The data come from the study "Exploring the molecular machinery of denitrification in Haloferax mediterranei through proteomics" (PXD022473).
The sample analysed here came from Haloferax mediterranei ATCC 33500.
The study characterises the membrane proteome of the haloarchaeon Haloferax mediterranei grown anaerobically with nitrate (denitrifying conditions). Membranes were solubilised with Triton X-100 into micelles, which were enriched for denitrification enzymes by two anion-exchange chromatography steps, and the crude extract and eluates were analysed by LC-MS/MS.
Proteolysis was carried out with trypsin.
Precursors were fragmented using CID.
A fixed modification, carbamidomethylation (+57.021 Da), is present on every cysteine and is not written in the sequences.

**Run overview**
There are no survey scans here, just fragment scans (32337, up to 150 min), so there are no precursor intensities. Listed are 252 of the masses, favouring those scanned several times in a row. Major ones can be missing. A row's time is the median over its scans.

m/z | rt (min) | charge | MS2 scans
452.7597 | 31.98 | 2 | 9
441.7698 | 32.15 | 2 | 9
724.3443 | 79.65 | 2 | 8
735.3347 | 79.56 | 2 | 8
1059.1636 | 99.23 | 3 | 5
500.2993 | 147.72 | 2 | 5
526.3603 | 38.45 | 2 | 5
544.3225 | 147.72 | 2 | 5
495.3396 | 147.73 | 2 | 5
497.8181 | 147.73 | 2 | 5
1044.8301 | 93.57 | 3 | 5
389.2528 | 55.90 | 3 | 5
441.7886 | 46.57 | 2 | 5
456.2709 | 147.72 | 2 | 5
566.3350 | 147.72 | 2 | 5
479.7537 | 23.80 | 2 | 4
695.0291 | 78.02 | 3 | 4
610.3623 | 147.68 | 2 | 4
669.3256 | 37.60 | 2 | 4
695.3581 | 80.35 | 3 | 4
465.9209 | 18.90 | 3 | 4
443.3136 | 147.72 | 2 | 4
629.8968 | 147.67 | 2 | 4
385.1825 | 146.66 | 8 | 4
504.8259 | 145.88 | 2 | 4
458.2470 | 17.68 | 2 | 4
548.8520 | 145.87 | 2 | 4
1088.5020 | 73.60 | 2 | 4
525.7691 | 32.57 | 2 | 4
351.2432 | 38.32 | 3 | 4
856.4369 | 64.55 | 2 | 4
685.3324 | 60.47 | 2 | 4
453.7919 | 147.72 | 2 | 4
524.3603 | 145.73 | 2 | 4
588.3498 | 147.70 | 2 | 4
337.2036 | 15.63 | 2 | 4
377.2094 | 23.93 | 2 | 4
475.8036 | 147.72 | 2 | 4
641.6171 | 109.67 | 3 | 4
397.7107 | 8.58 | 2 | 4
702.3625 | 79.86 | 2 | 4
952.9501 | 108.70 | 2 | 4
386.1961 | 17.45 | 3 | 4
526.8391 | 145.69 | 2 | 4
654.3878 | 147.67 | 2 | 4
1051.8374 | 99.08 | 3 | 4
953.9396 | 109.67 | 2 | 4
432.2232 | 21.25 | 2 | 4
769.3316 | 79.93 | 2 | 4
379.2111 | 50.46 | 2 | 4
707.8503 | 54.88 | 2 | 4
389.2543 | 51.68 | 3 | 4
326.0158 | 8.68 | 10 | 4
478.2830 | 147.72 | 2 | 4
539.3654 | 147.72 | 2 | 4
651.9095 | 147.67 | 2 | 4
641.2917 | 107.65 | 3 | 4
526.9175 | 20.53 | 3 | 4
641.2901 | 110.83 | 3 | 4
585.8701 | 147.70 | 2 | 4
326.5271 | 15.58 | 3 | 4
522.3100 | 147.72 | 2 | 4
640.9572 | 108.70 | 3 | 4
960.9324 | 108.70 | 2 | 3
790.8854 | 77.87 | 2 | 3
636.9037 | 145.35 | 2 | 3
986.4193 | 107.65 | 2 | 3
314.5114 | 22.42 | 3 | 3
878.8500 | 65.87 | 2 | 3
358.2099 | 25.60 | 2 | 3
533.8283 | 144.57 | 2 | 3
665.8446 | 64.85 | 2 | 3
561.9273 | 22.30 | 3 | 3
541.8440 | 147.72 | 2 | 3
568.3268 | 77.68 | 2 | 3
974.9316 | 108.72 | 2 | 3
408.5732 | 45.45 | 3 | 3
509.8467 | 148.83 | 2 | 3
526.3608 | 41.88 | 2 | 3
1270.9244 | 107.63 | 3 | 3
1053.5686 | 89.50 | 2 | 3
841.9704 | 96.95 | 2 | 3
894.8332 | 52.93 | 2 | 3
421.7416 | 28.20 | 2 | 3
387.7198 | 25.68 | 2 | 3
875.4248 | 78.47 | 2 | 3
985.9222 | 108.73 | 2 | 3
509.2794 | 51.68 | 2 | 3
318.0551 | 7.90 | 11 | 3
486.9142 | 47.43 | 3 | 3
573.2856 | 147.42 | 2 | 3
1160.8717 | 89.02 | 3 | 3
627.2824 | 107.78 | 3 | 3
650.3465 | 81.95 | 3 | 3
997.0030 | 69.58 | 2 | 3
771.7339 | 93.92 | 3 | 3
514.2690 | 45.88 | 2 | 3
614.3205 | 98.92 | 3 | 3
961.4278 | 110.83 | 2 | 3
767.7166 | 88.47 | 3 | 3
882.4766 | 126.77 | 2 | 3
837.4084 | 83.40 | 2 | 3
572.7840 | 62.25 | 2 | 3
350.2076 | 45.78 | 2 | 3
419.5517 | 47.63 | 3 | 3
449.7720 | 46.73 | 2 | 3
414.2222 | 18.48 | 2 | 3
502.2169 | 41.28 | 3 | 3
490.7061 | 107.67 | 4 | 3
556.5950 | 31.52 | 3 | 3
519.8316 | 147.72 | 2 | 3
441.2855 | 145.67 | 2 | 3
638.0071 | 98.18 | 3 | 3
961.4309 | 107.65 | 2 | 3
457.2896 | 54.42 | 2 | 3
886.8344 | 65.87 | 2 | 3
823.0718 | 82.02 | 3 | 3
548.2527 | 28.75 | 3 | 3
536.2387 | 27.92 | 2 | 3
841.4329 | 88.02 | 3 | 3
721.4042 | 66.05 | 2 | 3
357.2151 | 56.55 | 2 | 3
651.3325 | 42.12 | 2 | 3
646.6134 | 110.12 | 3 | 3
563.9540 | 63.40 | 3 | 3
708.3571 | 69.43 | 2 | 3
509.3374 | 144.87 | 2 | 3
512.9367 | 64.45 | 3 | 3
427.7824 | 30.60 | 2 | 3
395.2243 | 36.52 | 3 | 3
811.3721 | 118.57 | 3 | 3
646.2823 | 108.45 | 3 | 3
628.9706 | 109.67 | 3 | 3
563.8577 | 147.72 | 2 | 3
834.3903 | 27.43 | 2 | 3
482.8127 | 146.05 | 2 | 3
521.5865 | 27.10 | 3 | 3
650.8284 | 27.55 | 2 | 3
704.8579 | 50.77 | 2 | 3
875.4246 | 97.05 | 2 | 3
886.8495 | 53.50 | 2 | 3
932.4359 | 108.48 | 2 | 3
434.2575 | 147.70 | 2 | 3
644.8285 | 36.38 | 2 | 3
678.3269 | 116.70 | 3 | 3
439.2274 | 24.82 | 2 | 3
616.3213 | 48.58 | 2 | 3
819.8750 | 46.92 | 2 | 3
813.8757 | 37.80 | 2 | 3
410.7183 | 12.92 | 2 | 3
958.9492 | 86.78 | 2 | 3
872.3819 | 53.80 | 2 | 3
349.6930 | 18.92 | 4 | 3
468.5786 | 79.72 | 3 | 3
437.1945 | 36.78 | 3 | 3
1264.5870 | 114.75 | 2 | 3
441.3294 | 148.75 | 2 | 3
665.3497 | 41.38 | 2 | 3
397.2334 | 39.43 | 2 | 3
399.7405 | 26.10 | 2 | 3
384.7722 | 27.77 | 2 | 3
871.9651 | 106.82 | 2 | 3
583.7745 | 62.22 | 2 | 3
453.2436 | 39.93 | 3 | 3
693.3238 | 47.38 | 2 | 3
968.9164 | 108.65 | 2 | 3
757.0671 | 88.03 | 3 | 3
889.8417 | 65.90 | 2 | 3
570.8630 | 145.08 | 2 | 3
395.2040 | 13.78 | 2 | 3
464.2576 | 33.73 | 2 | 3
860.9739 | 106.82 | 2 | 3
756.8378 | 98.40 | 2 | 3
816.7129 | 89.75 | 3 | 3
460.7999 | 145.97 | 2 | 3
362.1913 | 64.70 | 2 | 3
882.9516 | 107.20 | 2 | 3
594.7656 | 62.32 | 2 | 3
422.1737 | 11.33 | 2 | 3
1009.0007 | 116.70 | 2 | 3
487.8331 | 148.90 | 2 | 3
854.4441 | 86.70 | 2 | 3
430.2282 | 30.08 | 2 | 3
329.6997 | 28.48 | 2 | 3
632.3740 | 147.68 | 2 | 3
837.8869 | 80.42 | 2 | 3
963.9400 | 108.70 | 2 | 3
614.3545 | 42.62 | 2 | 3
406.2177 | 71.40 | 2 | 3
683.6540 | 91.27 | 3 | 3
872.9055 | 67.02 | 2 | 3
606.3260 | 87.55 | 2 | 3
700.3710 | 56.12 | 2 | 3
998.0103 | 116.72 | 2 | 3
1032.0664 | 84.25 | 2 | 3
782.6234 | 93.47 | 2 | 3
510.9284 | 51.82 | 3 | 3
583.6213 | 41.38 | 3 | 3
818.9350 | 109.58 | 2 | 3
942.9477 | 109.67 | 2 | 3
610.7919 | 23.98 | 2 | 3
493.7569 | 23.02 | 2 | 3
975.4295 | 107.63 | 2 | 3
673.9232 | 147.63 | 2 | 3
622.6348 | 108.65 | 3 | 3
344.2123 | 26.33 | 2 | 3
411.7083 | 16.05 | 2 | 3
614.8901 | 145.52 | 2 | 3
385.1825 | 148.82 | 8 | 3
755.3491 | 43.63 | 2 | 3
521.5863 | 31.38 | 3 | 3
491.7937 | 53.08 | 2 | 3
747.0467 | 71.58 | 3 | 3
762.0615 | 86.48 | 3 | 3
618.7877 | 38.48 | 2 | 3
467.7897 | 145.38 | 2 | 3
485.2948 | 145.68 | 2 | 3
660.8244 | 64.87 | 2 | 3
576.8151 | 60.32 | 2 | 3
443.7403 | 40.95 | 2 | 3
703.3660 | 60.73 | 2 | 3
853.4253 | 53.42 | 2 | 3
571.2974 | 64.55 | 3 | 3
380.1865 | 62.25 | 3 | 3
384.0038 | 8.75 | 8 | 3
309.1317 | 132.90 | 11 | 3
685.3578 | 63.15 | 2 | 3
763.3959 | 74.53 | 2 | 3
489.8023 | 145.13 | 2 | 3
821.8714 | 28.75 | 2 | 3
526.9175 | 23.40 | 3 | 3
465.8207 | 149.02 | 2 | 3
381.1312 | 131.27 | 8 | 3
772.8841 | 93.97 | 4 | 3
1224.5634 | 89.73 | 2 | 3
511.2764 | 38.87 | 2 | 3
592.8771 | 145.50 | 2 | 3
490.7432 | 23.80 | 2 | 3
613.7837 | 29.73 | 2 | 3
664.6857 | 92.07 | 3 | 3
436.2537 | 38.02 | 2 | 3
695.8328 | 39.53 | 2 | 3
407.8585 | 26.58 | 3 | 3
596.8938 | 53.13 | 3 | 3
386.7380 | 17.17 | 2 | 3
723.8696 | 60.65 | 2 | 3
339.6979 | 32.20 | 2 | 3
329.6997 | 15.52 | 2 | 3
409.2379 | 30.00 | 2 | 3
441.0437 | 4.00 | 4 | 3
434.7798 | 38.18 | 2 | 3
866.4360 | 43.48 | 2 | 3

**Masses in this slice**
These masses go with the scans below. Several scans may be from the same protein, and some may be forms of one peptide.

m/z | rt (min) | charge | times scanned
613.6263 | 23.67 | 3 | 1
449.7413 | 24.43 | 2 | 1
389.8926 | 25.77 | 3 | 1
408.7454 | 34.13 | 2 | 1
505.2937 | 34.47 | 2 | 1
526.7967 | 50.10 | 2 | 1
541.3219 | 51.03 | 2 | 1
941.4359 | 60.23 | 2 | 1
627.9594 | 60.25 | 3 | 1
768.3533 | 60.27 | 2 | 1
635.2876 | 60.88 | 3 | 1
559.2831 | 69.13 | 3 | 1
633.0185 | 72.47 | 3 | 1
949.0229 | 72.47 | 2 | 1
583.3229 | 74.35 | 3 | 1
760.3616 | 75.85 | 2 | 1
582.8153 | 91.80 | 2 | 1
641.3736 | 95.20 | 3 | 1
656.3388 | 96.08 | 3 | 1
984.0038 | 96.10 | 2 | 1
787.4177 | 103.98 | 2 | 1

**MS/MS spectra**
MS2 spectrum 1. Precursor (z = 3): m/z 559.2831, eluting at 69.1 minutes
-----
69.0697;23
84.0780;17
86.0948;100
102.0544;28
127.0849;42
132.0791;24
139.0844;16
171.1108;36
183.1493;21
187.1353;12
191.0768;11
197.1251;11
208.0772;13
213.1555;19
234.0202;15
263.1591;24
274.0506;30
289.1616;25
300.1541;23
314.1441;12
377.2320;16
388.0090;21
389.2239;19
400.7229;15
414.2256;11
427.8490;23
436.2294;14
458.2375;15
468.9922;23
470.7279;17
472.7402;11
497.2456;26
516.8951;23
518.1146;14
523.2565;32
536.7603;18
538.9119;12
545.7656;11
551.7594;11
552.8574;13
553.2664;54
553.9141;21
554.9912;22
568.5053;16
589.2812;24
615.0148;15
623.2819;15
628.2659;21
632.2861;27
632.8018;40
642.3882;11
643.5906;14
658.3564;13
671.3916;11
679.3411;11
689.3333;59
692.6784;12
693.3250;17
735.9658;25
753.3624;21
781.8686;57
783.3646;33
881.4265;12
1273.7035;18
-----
Fragment annotation: imm(L/I) 86.0948 | imm(E) 102.0544 | b2 171.1108 | b3 300.1541 | y8^2 523.2565 | prec-18^3 553.2664 | y10-18^2 623.2819 | y10^2 632.2861 | y12^2 753.3624 | y13^2 781.8686
Best candidate: LGEISMDMPELERR
Posterior probability: 90%
Competing matches: none

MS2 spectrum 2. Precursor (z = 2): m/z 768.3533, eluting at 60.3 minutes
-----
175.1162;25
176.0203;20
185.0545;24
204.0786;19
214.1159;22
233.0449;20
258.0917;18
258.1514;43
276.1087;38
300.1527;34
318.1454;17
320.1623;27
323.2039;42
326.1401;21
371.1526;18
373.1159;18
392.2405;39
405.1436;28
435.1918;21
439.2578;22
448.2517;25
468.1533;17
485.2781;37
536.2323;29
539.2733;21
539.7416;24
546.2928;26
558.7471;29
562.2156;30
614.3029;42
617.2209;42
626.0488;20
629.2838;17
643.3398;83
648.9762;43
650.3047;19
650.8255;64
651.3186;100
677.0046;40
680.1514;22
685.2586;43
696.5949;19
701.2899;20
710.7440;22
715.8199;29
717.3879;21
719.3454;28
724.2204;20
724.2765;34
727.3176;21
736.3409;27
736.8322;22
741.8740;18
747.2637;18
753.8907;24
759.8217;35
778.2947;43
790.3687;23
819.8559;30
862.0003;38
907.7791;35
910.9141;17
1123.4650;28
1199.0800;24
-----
Fragment annotation: y1 175.1162 | b3 300.1527 | y4 546.2928 | y5 643.3398 | y6 790.3687 | y9 1123.4650
Best candidate: LGEISMDM[Oxidation]PELER
Posterior probability: 85%
Competing matches: LGEISM[Oxidation]DMPELER, probability 5%
The peaks do not settle the modification site.

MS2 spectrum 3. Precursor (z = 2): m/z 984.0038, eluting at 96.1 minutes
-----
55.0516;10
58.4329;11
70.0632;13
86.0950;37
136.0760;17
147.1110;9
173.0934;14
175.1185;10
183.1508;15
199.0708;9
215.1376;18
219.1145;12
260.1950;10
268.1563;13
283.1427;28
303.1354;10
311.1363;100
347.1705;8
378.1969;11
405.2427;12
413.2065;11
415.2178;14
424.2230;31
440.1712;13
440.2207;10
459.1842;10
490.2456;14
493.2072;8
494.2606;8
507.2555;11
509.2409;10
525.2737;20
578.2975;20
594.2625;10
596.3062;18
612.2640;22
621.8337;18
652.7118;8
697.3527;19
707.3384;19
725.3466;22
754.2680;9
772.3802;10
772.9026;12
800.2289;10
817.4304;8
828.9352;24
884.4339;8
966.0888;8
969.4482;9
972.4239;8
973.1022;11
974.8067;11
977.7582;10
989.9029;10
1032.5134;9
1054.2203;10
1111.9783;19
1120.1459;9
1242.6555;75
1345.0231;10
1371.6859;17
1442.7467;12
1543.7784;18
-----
Fragment annotation: imm(P) 70.0632 | imm(L/I) 86.0950 | imm(Y) 136.0760 | y1 147.1110 | TA internal 173.0934 | IT internal 215.1376 | y2 260.1950 | a2 283.1427 | b2 311.1363 | ITAE internal 415.2178 | b3 424.2230 | y4 490.2456 | b4-18 507.2555 | b4 525.2737 | b5-18 578.2975 | b5 596.3062 | y11^2 621.8337 | a6 697.3527 | b6-18 707.3384 | b6 725.3466 | y7 817.4304 | y15^2 828.9352 | y9 1032.5134 | y11 1242.6555 | y12 1371.6859 | y13 1442.7467 | y14 1543.7784
Best candidate: FYITAEPLSQDIVDDIK
Posterior probability: 99%
Competing matches: none

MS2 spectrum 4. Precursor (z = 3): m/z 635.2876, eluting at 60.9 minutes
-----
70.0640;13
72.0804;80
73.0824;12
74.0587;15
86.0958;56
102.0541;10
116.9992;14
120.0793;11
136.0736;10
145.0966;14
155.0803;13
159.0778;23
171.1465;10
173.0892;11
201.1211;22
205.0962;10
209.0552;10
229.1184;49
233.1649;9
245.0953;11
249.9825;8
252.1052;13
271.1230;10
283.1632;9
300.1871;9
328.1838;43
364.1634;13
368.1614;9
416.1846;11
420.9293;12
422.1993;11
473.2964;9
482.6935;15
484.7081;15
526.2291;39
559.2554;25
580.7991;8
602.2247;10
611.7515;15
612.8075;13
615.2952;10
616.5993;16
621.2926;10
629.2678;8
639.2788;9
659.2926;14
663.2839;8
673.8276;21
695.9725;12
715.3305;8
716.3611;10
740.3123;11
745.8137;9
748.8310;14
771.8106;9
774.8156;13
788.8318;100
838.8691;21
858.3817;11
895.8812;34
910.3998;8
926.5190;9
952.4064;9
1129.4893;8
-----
Fragment annotation: none made
Best candidate: no reliable match

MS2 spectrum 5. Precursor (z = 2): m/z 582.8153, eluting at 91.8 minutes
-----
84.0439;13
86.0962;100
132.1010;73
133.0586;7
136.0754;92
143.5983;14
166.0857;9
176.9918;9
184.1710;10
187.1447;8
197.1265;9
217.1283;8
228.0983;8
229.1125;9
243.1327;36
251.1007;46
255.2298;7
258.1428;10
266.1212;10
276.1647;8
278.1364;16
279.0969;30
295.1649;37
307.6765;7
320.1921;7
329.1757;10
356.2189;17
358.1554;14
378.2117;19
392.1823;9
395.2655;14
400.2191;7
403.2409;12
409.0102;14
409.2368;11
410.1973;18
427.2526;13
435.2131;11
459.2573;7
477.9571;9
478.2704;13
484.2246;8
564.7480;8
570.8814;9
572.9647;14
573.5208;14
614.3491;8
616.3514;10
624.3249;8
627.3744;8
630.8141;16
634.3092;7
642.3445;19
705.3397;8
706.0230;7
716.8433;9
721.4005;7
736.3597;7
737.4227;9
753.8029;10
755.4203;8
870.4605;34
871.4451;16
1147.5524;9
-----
Fragment annotation: imm(E-18) 84.0439 | imm(L/I) 86.0962 | y1 132.1010 | imm(Y) 136.0754 | b2 243.1327 | DY-28 internal 251.1007 | DY internal 279.0969 | y2 295.1649 | b3 356.2189 | y3-18 392.1823 | LSQA internal 400.2191 | y3 410.1973 | a6 614.3491 | b6-18 624.3249 | b6 642.3445 | y6-17 705.3397 | b7-18 737.4227 | b7 755.4203 | b8 870.4605
Best candidate: LELSQAIDYI
Posterior probability: 90%
Competing matches: none

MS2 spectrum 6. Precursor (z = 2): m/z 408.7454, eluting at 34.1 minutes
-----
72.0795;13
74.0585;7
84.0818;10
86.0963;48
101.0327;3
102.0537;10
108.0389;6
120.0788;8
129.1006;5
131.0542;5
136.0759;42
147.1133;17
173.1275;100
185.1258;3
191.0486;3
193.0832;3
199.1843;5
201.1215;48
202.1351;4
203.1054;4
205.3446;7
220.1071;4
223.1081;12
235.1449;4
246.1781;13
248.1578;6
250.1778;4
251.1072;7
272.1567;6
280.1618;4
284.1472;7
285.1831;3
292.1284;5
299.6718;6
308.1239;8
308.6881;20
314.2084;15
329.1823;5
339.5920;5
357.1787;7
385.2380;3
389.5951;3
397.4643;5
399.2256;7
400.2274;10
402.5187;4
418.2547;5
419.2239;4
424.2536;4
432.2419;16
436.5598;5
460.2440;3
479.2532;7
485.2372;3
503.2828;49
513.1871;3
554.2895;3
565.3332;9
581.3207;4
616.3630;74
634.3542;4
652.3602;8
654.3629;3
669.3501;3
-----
Fragment annotation: imm(V) 72.0795 | imm(K-17) 84.0818 | imm(L/I) 86.0963 | imm(E) 102.0537 | y1-18 129.1006 | y1 147.1133 | a2 173.1275 | IA internal 185.1258 | b2 201.1215 | y2 246.1781 | y6^2 308.6881 | b3 314.2084 | b4 385.2380 | prec-17^2 400.2274 | b5-18 424.2536 | y4 432.2419 | y5 503.2828 | y6 616.3630 | b7-18 652.3602
Best candidate: SLIAGEVK
Posterior probability: 98%
Competing matches: none

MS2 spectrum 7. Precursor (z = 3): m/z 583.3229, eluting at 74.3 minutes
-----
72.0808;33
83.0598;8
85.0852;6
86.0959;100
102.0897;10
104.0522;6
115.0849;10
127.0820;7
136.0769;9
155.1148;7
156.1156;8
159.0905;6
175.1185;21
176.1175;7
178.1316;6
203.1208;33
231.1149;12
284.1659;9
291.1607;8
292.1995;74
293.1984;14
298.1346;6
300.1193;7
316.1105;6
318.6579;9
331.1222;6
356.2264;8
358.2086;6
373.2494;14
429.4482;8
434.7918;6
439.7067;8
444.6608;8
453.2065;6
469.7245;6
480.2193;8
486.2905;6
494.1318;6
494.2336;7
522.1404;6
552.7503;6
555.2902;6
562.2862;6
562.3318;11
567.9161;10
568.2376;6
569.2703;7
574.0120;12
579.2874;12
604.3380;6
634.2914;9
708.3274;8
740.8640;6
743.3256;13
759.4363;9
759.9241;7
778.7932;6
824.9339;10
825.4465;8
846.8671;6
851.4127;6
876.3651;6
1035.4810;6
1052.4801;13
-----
Fragment annotation: imm(V) 72.0808 | imm(L/I) 86.0959 | imm(M) 104.0522 | y1 175.1185 | a2 203.1208 | b2 231.1149 | y5^2 292.1995 | y3-17 356.2264 | y3 373.2494 | b8^2 469.7245 | NDLH internal 480.2193 | y14^2 759.4363 | y15^2 824.9339 | b10 1052.4801
Best candidate: VMNDLHEVGGIPIVVR
Posterior probability: 90%
Competing matches: none

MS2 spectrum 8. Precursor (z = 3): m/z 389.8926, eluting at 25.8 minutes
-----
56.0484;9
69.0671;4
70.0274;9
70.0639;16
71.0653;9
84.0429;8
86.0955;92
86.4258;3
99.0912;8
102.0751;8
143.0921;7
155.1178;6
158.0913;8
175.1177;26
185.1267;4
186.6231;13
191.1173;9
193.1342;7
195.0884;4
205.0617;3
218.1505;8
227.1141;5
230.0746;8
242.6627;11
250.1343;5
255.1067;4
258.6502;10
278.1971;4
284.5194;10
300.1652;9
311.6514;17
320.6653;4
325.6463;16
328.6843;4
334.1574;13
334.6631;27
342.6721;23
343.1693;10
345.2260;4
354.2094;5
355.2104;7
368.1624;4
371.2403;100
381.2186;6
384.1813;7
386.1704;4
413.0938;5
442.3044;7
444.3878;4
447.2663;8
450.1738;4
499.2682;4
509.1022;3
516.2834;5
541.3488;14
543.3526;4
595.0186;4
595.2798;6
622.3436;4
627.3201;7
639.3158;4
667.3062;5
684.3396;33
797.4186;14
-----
Fragment annotation: imm(P) 70.0639 | imm(Q-17) 84.0429 | imm(L/I) 86.0955 | y1-17 158.0913 | y1 175.1177 | DN internal 230.0746 | y4^2 242.6627 | b4^2 250.1343 | b6-17^2 334.1574 | b6^2 342.6721 | y3-17 354.2094 | y3 371.2403 | b4 499.2682 | y5 541.3488 | b5 627.3201 | b6-17 667.3062 | b6 684.3396 | b7 797.4186
Best candidate: IRDNQGIPVR
Posterior probability: 99%
Competing matches: none

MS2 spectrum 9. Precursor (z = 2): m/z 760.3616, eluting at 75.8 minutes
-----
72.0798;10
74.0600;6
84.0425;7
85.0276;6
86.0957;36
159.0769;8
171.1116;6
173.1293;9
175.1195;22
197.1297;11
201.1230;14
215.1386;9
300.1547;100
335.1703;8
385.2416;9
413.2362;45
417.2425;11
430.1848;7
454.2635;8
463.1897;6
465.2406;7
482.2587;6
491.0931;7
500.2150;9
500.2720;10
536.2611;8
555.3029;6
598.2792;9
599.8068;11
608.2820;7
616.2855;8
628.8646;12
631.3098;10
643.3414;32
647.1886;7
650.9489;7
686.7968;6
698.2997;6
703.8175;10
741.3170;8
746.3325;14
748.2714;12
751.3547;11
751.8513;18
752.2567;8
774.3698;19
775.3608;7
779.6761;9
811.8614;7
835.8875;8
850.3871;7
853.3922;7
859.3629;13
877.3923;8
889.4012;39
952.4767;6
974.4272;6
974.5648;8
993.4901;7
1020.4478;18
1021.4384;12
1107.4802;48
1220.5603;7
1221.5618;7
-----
Relative to scan 2, the neutral mass is about 15.98 Da lighter. The peaks in common include that scan's b3, y1 and y5. Moved by the same mass: scan 2's y6 to 774.3698, y9 to 1107.4802.
Fragment annotation: imm(L/I) 86.0957 | b2 171.1116 | IS-28 internal 173.1293 | y1 175.1195 | IS internal 201.1230 | b3 300.1547 | a4 385.2416 | b4 413.2362 | y3 417.2425 | b5-18 482.2587 | b5 500.2720 | b6 631.3098 | y5 643.3414 | y12^2 703.8175 | b7 746.3325 | prec-18^2 751.3547 | prec-17^2 751.8513 | y6 774.3698 | b8-18 859.3629 | b8 877.3923 | y7 889.4012 | b9 974.4272 | y8 1020.4478 | y9 1107.4802 | y10 1220.5603 | y10 isotope 1221.5618
Best candidate: LGEISMDMPELER
Posterior probability: 99%
Competing matches: none

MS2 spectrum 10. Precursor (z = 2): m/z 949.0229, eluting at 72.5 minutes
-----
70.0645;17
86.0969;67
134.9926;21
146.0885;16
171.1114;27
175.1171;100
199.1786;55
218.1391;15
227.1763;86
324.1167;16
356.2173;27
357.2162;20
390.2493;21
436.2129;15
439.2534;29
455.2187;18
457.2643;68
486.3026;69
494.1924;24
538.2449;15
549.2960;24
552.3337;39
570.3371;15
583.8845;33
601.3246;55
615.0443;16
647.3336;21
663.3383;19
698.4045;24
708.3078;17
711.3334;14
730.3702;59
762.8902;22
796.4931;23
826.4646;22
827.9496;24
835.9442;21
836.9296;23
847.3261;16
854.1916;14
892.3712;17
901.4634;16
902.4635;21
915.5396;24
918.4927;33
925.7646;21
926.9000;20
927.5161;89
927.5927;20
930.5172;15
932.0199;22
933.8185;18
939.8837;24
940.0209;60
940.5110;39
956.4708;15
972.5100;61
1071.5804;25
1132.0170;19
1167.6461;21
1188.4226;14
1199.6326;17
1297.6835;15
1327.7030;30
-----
Fragment annotation: imm(P) 70.0645 | imm(L/I) 86.0969 | VA internal 171.1114 | y1 175.1171 | a2 199.1786 | b2 227.1763 | b3 356.2173 | b4-18 439.2534 | b4 457.2643 | y4 486.3026 | b5-18 552.3337 | y5 601.3246 | b6 698.4045 | y6 730.3702 | y13-17^2 762.8902 | b7 826.4646 | y14^2 835.9442 | y7 901.4634 | prec-18^2 940.0209 | prec-17^2 940.5110 | y8 972.5100 | y9 1071.5804 | y10 1199.6326 | y11 1327.7030
Best candidate: LIETLQQVAK[Carbamyl]EDPTIR
Posterior probability: 90%
Competing matches: none

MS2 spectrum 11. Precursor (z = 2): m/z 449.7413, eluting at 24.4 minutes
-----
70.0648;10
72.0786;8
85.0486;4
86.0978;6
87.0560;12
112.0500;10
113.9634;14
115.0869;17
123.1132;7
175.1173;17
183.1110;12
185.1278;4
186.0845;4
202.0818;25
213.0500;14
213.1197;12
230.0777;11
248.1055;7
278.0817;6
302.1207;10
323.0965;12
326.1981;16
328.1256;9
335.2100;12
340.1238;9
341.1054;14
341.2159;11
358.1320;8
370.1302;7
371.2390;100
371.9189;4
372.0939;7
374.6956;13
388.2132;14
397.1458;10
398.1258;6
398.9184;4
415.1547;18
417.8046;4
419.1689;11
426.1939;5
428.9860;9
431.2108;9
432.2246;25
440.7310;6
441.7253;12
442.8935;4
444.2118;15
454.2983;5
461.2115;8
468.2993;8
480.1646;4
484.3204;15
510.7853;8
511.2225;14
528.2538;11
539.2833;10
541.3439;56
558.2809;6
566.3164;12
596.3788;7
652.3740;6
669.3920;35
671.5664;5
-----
Compared with scan 8, this peptide measures about 269.19 Da lighter. Shared peaks include scan 8's y1, y3 and y5. Shifted by that mass: that scan's b4 to 230.0777 (b2 here), b5 to 358.1320 (b3 here), b6 to 415.1547 (b4 here).
Fragment annotation: imm(P) 70.0648 | imm(V) 72.0786 | imm(L/I) 86.0978 | imm(N) 87.0560 | y1 175.1173 | QG internal 186.0845 | a2 202.0818 | b2-17 213.0500 | b2 230.0777 | y6^2 335.2100 | b3-18 340.1238 | b3-17 341.1054 | b3 358.1320 | y3 371.2390 | b4-18 397.1458 | b4-17 398.1258 | b4 415.1547 | prec-18^2 440.7310 | y4 484.3204 | b5-17 511.2225 | y5 541.3439 | y6-17 652.3740 | y6 669.3920
Best candidate: DNQGIPVR
Posterior probability: 99%
Competing matches: none

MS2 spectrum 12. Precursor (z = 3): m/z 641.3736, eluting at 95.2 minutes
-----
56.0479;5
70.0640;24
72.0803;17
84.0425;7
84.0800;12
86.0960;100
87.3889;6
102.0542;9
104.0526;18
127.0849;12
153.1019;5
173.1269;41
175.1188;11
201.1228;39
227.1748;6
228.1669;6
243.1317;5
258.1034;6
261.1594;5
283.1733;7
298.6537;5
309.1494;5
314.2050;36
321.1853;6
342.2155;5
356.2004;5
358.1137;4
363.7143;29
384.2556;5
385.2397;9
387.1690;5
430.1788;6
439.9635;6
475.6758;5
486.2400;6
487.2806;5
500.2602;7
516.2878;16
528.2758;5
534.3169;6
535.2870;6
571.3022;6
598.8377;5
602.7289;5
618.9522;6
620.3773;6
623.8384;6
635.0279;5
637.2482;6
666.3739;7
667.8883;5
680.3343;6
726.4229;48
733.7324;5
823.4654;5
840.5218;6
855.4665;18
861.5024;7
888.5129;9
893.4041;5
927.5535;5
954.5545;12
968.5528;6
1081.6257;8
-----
Relative to scan 6, the neutral mass is about 1105.62 Da heavier. Recurring here: that scan's b2, b3 and b4. Shifted by that mass, divided by the ion's charge: that scan's y6^2 to 861.5024 (y15^2 here).
Fragment annotation: imm(P) 70.0640 | imm(V) 72.0803 | imm(E-18) 84.0425 | imm(L/I) 86.0960 | imm(E) 102.0542 | a2 173.1269 | y1 175.1188 | b2 201.1228 | LI internal 227.1748 | LE internal 243.1317 | b3 314.2050 | y6^2 363.7143 | VK[Carbamyl]L internal 384.2556 | b4 385.2397 | y4 516.2878 | b10^2 534.3169 | b6 571.3022 | b11^2 598.8377 | y11-17^2 667.8883 | y6 726.4229 | b8-18 823.4654 | y7 855.4665 | y15^2 861.5024 | b9 954.5545 | y8 968.5528 | y9 1081.6257
Best candidate: SLIAGEVK[Carbamyl]LLEPIQNVR
Posterior probability: 90%
Competing matches: none

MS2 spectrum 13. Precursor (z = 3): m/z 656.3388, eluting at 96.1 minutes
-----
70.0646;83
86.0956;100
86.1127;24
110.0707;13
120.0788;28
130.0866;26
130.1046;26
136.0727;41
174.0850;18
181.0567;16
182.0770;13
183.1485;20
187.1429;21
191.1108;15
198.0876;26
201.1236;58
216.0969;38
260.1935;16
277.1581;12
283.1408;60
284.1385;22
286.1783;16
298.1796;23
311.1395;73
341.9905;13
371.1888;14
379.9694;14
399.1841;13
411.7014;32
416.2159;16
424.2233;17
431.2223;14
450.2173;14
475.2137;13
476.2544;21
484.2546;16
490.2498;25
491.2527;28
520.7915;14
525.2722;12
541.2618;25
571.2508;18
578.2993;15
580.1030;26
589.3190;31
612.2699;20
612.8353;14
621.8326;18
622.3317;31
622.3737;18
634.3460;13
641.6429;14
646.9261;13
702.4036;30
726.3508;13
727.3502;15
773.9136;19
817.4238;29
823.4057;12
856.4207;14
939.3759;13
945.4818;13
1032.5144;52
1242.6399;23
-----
Same neutral mass as scan 3, in a different charge state and at about the same time. Shared peaks include scan 3's b3, b4, y2, y4, y7, y9, y11 and y11^2.
Fragment annotation: imm(P) 70.0646 | imm(L/I) 86.0956 | imm(F) 120.0788 | y1-17 130.0866 | imm(Y) 136.0727 | SQ-18 internal 198.0876 | LS internal 201.1236 | SQ internal 216.0969 | y2 260.1935 | a2 283.1408 | ITA internal 286.1783 | b2 311.1395 | TAEP internal 399.1841 | b3 424.2233 | y4 490.2498 | b4 525.2722 | PLSQD internal 541.2618 | b5-18 578.2993 | y5 589.3190 | y11-18^2 612.8353 | y11^2 621.8326 | y6 702.4036 | y7 817.4238 | y8 945.4818 | y9 1032.5144 | y11 1242.6399
Best candidate: FYITAEPLSQDIVDDIK
Posterior probability: 99%
Competing matches: none

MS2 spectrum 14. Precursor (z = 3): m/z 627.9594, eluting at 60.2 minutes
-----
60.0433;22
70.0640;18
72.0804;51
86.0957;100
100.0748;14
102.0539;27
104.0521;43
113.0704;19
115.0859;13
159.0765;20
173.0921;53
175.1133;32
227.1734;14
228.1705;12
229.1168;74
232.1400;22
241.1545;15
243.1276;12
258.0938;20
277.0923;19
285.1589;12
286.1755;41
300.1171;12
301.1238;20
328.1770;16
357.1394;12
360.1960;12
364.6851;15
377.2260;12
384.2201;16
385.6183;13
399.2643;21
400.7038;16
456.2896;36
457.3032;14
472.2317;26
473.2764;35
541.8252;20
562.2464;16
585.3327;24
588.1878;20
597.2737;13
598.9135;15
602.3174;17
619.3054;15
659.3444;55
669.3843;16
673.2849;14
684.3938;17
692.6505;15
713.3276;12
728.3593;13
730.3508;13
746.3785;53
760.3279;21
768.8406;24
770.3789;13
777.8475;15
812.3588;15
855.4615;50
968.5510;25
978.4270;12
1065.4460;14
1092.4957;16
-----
Fragment annotation: imm(S) 60.0433 | imm(P) 70.0640 | imm(V) 72.0804 | imm(L/I) 86.0957 | imm(E) 102.0539 | imm(M) 104.0521 | SA internal 159.0765 | b2 229.1168 | y2 232.1400 | PSD internal 300.1171 | y3 360.1960 | y7-18^2 364.6851 | y8-17^2 400.7038 | y10-18^2 472.2317 | y4 473.2764 | y5 602.3174 | y6 659.3444 | y7-18 728.3593 | y7 746.3785 | y15-18^2 768.8406 | y15^2 777.8475 | b9 978.4270 | b10 1065.4460 | y11 1092.4957
Best candidate: IDVPSDYMGSASGEIQGR
Posterior probability: 99%
Competing matches: none

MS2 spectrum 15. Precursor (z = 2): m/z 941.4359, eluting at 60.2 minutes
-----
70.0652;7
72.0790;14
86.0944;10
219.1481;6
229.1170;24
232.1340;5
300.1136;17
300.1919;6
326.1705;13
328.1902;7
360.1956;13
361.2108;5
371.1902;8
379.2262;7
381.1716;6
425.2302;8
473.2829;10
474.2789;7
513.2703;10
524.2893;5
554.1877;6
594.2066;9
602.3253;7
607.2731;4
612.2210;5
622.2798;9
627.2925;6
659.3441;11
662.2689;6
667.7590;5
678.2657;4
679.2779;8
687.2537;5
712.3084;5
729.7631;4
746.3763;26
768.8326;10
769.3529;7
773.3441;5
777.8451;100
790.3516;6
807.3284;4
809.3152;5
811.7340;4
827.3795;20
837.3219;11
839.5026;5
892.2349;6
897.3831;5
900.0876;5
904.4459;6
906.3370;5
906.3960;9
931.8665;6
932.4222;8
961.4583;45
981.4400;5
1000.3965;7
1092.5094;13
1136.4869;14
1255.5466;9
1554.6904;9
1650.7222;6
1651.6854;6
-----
Same neutral mass as scan 14, at another charge and at about the same time. Shared peaks include that scan's b2, y3, y4, y5, y6, y7, y11 and y15^2.
Fragment annotation: imm(P) 70.0652 | imm(V) 72.0790 | imm(L/I) 86.0944 | b2 229.1170 | a3 300.1919 | b3 328.1902 | y3 360.1956 | EIQ internal 371.1902 | y4 473.2829 | y5 602.3253 | b6 627.2925 | y6 659.3441 | y7 746.3763 | y15-18^2 768.8326 | y15^2 777.8451 | b7 790.3516 | y16^2 827.3795 | y9 904.4459 | prec-18^2 932.4222 | y10 961.4583 | y11 1092.5094 | b11 1136.4869 | y15 1554.6904 | b16 1650.7222
Best candidate: IDVPSDYMGSASGEIQGR
Posterior probability: 99%
Competing matches: none

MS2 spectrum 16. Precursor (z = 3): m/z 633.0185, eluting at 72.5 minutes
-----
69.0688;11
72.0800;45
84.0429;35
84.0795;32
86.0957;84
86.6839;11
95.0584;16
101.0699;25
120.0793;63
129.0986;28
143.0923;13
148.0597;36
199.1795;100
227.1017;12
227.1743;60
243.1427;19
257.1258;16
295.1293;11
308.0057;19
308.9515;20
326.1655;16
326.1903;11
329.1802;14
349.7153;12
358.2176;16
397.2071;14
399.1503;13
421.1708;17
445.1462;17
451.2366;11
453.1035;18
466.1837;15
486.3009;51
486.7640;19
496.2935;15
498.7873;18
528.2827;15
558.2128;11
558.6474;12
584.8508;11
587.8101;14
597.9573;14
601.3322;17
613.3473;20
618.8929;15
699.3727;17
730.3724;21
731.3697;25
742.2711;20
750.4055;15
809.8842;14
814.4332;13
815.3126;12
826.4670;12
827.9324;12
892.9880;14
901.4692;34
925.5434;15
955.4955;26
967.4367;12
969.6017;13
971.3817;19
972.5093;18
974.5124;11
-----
Fragment annotation: imm(V) 72.0800 | imm(E-18) 84.0429 | imm(L/I) 86.0957 | imm(Q) 101.0699 | a2 199.1795 | b2 227.1743 | y7^2 451.2366 | y4 486.3009 | y8^2 486.7640 | y5 601.3322 | y6 730.3724 | b7 826.4670 | y7 901.4692 | b8 925.5434 | y8-17 955.4955 | y8 972.5093
Best candidate: LIETLQQVAK[Carbamyl]EDPTIR
Posterior probability: 40%
Competing matches: something unlisted, probability 60%

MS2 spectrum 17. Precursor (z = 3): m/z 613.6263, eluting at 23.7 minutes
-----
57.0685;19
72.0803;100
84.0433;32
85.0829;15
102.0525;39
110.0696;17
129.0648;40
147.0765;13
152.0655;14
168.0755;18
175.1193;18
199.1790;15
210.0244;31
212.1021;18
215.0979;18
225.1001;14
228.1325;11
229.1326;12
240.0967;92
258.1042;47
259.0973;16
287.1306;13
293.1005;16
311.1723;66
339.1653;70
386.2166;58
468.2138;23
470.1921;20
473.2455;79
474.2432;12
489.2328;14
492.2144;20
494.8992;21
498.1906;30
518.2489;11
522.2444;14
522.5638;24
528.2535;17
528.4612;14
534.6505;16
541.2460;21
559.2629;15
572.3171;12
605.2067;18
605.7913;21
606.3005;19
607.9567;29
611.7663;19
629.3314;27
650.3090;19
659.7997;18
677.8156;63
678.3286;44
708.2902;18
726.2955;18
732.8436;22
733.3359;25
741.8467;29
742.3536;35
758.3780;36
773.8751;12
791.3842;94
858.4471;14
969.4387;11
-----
Fragment annotation: imm(V) 72.0803 | imm(E-18) 84.0433 | imm(H) 110.0696 | y1 175.1193 | PN internal 212.1021 | QV internal 228.1325 | b2-18 240.0967 | b2 258.1042 | b3-18 339.1653 | y3 386.2166 | b4-17 468.2138 | y4 473.2455 | y14^3 494.8992 | b10^2 541.2460 | y5 572.3171 | y11^2 605.7913 | prec-17^3 607.9567 | y6 629.3314 | y13^2 677.8156 | y14-18^2 732.8436 | y14-17^2 733.3359 | y14^2 741.8467 | y14^2 isotope 742.3536 | y7 758.3780 | y15^2 791.3842
Best candidate: EQVQGSSHEVEGVSPNR
Posterior probability: 99%
Competing matches: none

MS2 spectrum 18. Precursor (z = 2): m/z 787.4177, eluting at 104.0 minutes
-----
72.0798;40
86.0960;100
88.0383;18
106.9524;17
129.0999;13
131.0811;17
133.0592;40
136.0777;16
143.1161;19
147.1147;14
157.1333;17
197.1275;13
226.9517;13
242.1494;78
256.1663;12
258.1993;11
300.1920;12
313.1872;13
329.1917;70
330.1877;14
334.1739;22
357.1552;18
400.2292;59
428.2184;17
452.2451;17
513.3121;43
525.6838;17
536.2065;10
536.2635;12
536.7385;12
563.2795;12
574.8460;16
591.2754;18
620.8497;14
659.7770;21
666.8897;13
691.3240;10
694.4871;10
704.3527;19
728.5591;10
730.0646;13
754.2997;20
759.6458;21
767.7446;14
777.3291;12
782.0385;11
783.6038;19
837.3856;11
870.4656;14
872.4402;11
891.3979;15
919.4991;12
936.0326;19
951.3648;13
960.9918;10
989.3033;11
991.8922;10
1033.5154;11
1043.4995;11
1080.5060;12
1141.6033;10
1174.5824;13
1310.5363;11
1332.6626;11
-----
Fragment annotation: imm(L/I) 86.0960 | imm(D) 88.0383 | imm(Y) 136.0777 | b3 242.1494 | ALA internal 256.1663 | b4 313.1872 | y3 329.1917 | y4 400.2292 | y5 513.3121 | a6 563.2795 | b6 591.2754 | b7 704.3527 | y8 870.4656 | b10-18 1043.4995
Best candidate: GALADYLDELIAPGR
Posterior probability: 99%
Competing matches: none

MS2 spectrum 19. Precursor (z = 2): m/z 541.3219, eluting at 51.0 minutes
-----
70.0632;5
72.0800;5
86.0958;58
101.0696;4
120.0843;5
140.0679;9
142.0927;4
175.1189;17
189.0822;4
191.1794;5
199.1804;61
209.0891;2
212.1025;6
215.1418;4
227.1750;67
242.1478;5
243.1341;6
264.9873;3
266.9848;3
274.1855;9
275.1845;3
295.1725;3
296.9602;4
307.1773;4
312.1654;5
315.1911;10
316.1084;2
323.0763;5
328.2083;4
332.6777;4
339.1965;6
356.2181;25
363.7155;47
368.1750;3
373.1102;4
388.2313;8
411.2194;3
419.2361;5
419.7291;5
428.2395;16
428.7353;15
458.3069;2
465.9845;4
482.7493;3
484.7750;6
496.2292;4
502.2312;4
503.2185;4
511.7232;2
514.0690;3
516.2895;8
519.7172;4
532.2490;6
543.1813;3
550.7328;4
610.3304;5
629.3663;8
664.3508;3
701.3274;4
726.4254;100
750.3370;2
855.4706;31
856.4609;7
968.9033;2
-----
Compared with scan 12, this peptide measures about 840.47 Da lighter. Recurring here: that scan's y1, y4, y6, y6^2 and y7.
Fragment annotation: imm(P) 70.0632 | imm(V) 72.0800 | imm(L/I) 86.0958 | imm(Q) 101.0696 | y1 175.1189 | a2 199.1804 | b2 227.1750 | IQ internal 242.1478 | LE internal 243.1341 | y2 274.1855 | y5^2 315.1911 | b3 356.2181 | y6^2 363.7155 | y3 388.2313 | y7-18^2 419.2361 | y7-17^2 419.7291 | y7^2 428.2395 | y8^2 484.7750 | y4 516.2895 | y5 629.3663 | y6 726.4254 | y7 855.4706
Best candidate: LLEPIQNVR
Posterior probability: 99%
Competing matches: none

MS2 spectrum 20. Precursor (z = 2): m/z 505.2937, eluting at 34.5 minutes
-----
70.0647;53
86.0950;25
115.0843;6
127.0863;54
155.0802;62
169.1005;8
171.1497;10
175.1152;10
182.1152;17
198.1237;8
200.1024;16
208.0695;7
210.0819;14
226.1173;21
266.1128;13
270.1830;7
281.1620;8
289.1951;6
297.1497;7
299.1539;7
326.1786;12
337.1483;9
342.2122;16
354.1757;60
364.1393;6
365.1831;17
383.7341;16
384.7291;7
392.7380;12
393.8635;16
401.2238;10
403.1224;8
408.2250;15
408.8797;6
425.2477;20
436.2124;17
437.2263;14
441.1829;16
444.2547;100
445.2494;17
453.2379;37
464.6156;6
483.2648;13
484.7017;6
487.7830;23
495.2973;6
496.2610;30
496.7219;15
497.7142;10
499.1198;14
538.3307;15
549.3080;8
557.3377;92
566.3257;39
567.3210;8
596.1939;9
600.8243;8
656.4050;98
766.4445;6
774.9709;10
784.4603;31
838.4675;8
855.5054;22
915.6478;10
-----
Fragment annotation: imm(P) 70.0647 | imm(L/I) 86.0950 | a2 127.0863 | b2 155.0802 | y1 175.1152 | a3 198.1237 | AQ internal 200.1024 | b3 226.1173 | a4 326.1786 | b4-17 337.1483 | b4 354.1757 | y7-18^2 383.7341 | y7^2 392.7380 | a5 425.2477 | b5-17 436.2124 | y4 444.2547 | b5 453.2379 | a6 538.3307 | y5 557.3377 | b6 566.3257 | y6 656.4050 | y7-18 766.4445 | y7 784.4603 | y8-17 838.4675 | y8 855.5054
Best candidate: GPAQVIPATR
Posterior probability: 99%
Competing matches: none

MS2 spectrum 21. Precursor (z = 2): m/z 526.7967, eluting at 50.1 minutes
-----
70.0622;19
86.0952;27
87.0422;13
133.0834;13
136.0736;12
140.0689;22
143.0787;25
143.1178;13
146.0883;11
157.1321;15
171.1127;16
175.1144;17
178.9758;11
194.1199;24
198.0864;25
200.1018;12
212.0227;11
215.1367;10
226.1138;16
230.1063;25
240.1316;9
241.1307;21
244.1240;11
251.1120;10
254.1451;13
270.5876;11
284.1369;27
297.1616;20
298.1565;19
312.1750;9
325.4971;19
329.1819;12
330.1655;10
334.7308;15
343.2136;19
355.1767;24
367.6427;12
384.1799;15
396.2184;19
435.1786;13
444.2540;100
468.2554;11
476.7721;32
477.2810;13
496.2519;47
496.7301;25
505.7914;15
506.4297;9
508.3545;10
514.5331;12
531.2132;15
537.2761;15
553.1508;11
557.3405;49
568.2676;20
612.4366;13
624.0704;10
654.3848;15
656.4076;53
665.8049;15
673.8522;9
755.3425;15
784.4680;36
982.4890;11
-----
Relative to scan 20, the neutral mass is about 43.01 Da heavier. Recurring here: scan 20's y4, y5, y6 and y7. Shifted by that mass: that scan's b2 to 198.0864, b5 to 496.2519.
Fragment annotation: imm(L/I) 86.0952 | b2 198.0864 | a3 241.1307 | b3-18 251.1120 | y4 444.2540 | a5 468.2554 | b5 496.2519 | y5 557.3405 | y6 656.4076 | y7 784.4680
Best candidate: [Carbamyl]-GPAQVIPATR
Posterior probability: 85%
Competing matches: something unlisted, probability 15%

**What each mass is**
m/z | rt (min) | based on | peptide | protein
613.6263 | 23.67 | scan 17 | EQVQGSSHEVEGVSPNR | tef2
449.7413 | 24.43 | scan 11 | DNQGIPVR | tef2
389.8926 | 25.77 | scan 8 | IRDNQGIPVR | tef2
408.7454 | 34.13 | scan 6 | SLIAGEVK | tef2
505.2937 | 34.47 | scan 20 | GPAQVIPATR | tef2
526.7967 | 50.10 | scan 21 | [Carbamyl]-GPAQVIPATR | tef2
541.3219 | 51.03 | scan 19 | LLEPIQNVR | tef2
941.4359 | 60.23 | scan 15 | IDVPSDYMGSASGEIQGR | tef2
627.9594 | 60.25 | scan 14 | IDVPSDYMGSASGEIQGR | tef2
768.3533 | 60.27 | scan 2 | LGEISMDM[Oxidation]PELER (site uncertain) | tef2
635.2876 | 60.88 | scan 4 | unassigned | -
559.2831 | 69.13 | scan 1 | LGEISMDMPELERR | tef2
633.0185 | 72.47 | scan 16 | LIETLQQVAK[Carbamyl]EDPTIR (only a guess) | tef2, if the peptide is right
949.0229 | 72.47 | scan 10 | LIETLQQVAK[Carbamyl]EDPTIR | tef2
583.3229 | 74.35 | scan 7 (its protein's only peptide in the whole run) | VMNDLHEVGGIPIVVR | ilvD (rests on one peptide)
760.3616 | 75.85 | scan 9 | LGEISMDMPELER | tef2
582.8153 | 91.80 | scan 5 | LELSQAIDYI | tef2
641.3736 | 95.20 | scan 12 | SLIAGEVK[Carbamyl]LLEPIQNVR | tef2
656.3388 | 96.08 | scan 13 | FYITAEPLSQDIVDDIK | tef2
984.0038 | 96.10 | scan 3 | FYITAEPLSQDIVDDIK | tef2
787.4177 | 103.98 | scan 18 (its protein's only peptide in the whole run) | GALADYLDELIAPGR | tyrS (rests on one peptide)

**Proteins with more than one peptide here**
- Scans 1, 2, 3, 5, 6, 8, 9, 10, 11, 12, 13, 14, 15, 17, 19, 20 and 21: 13 peptides of Elongation factor 2 (tef2, I3R1H0). These scans cover residues 406-421, 448-457, 467-483, 487-517, 597-606, 612-646 and 718-727 of its 727 residues. Scan 16 may belong here too.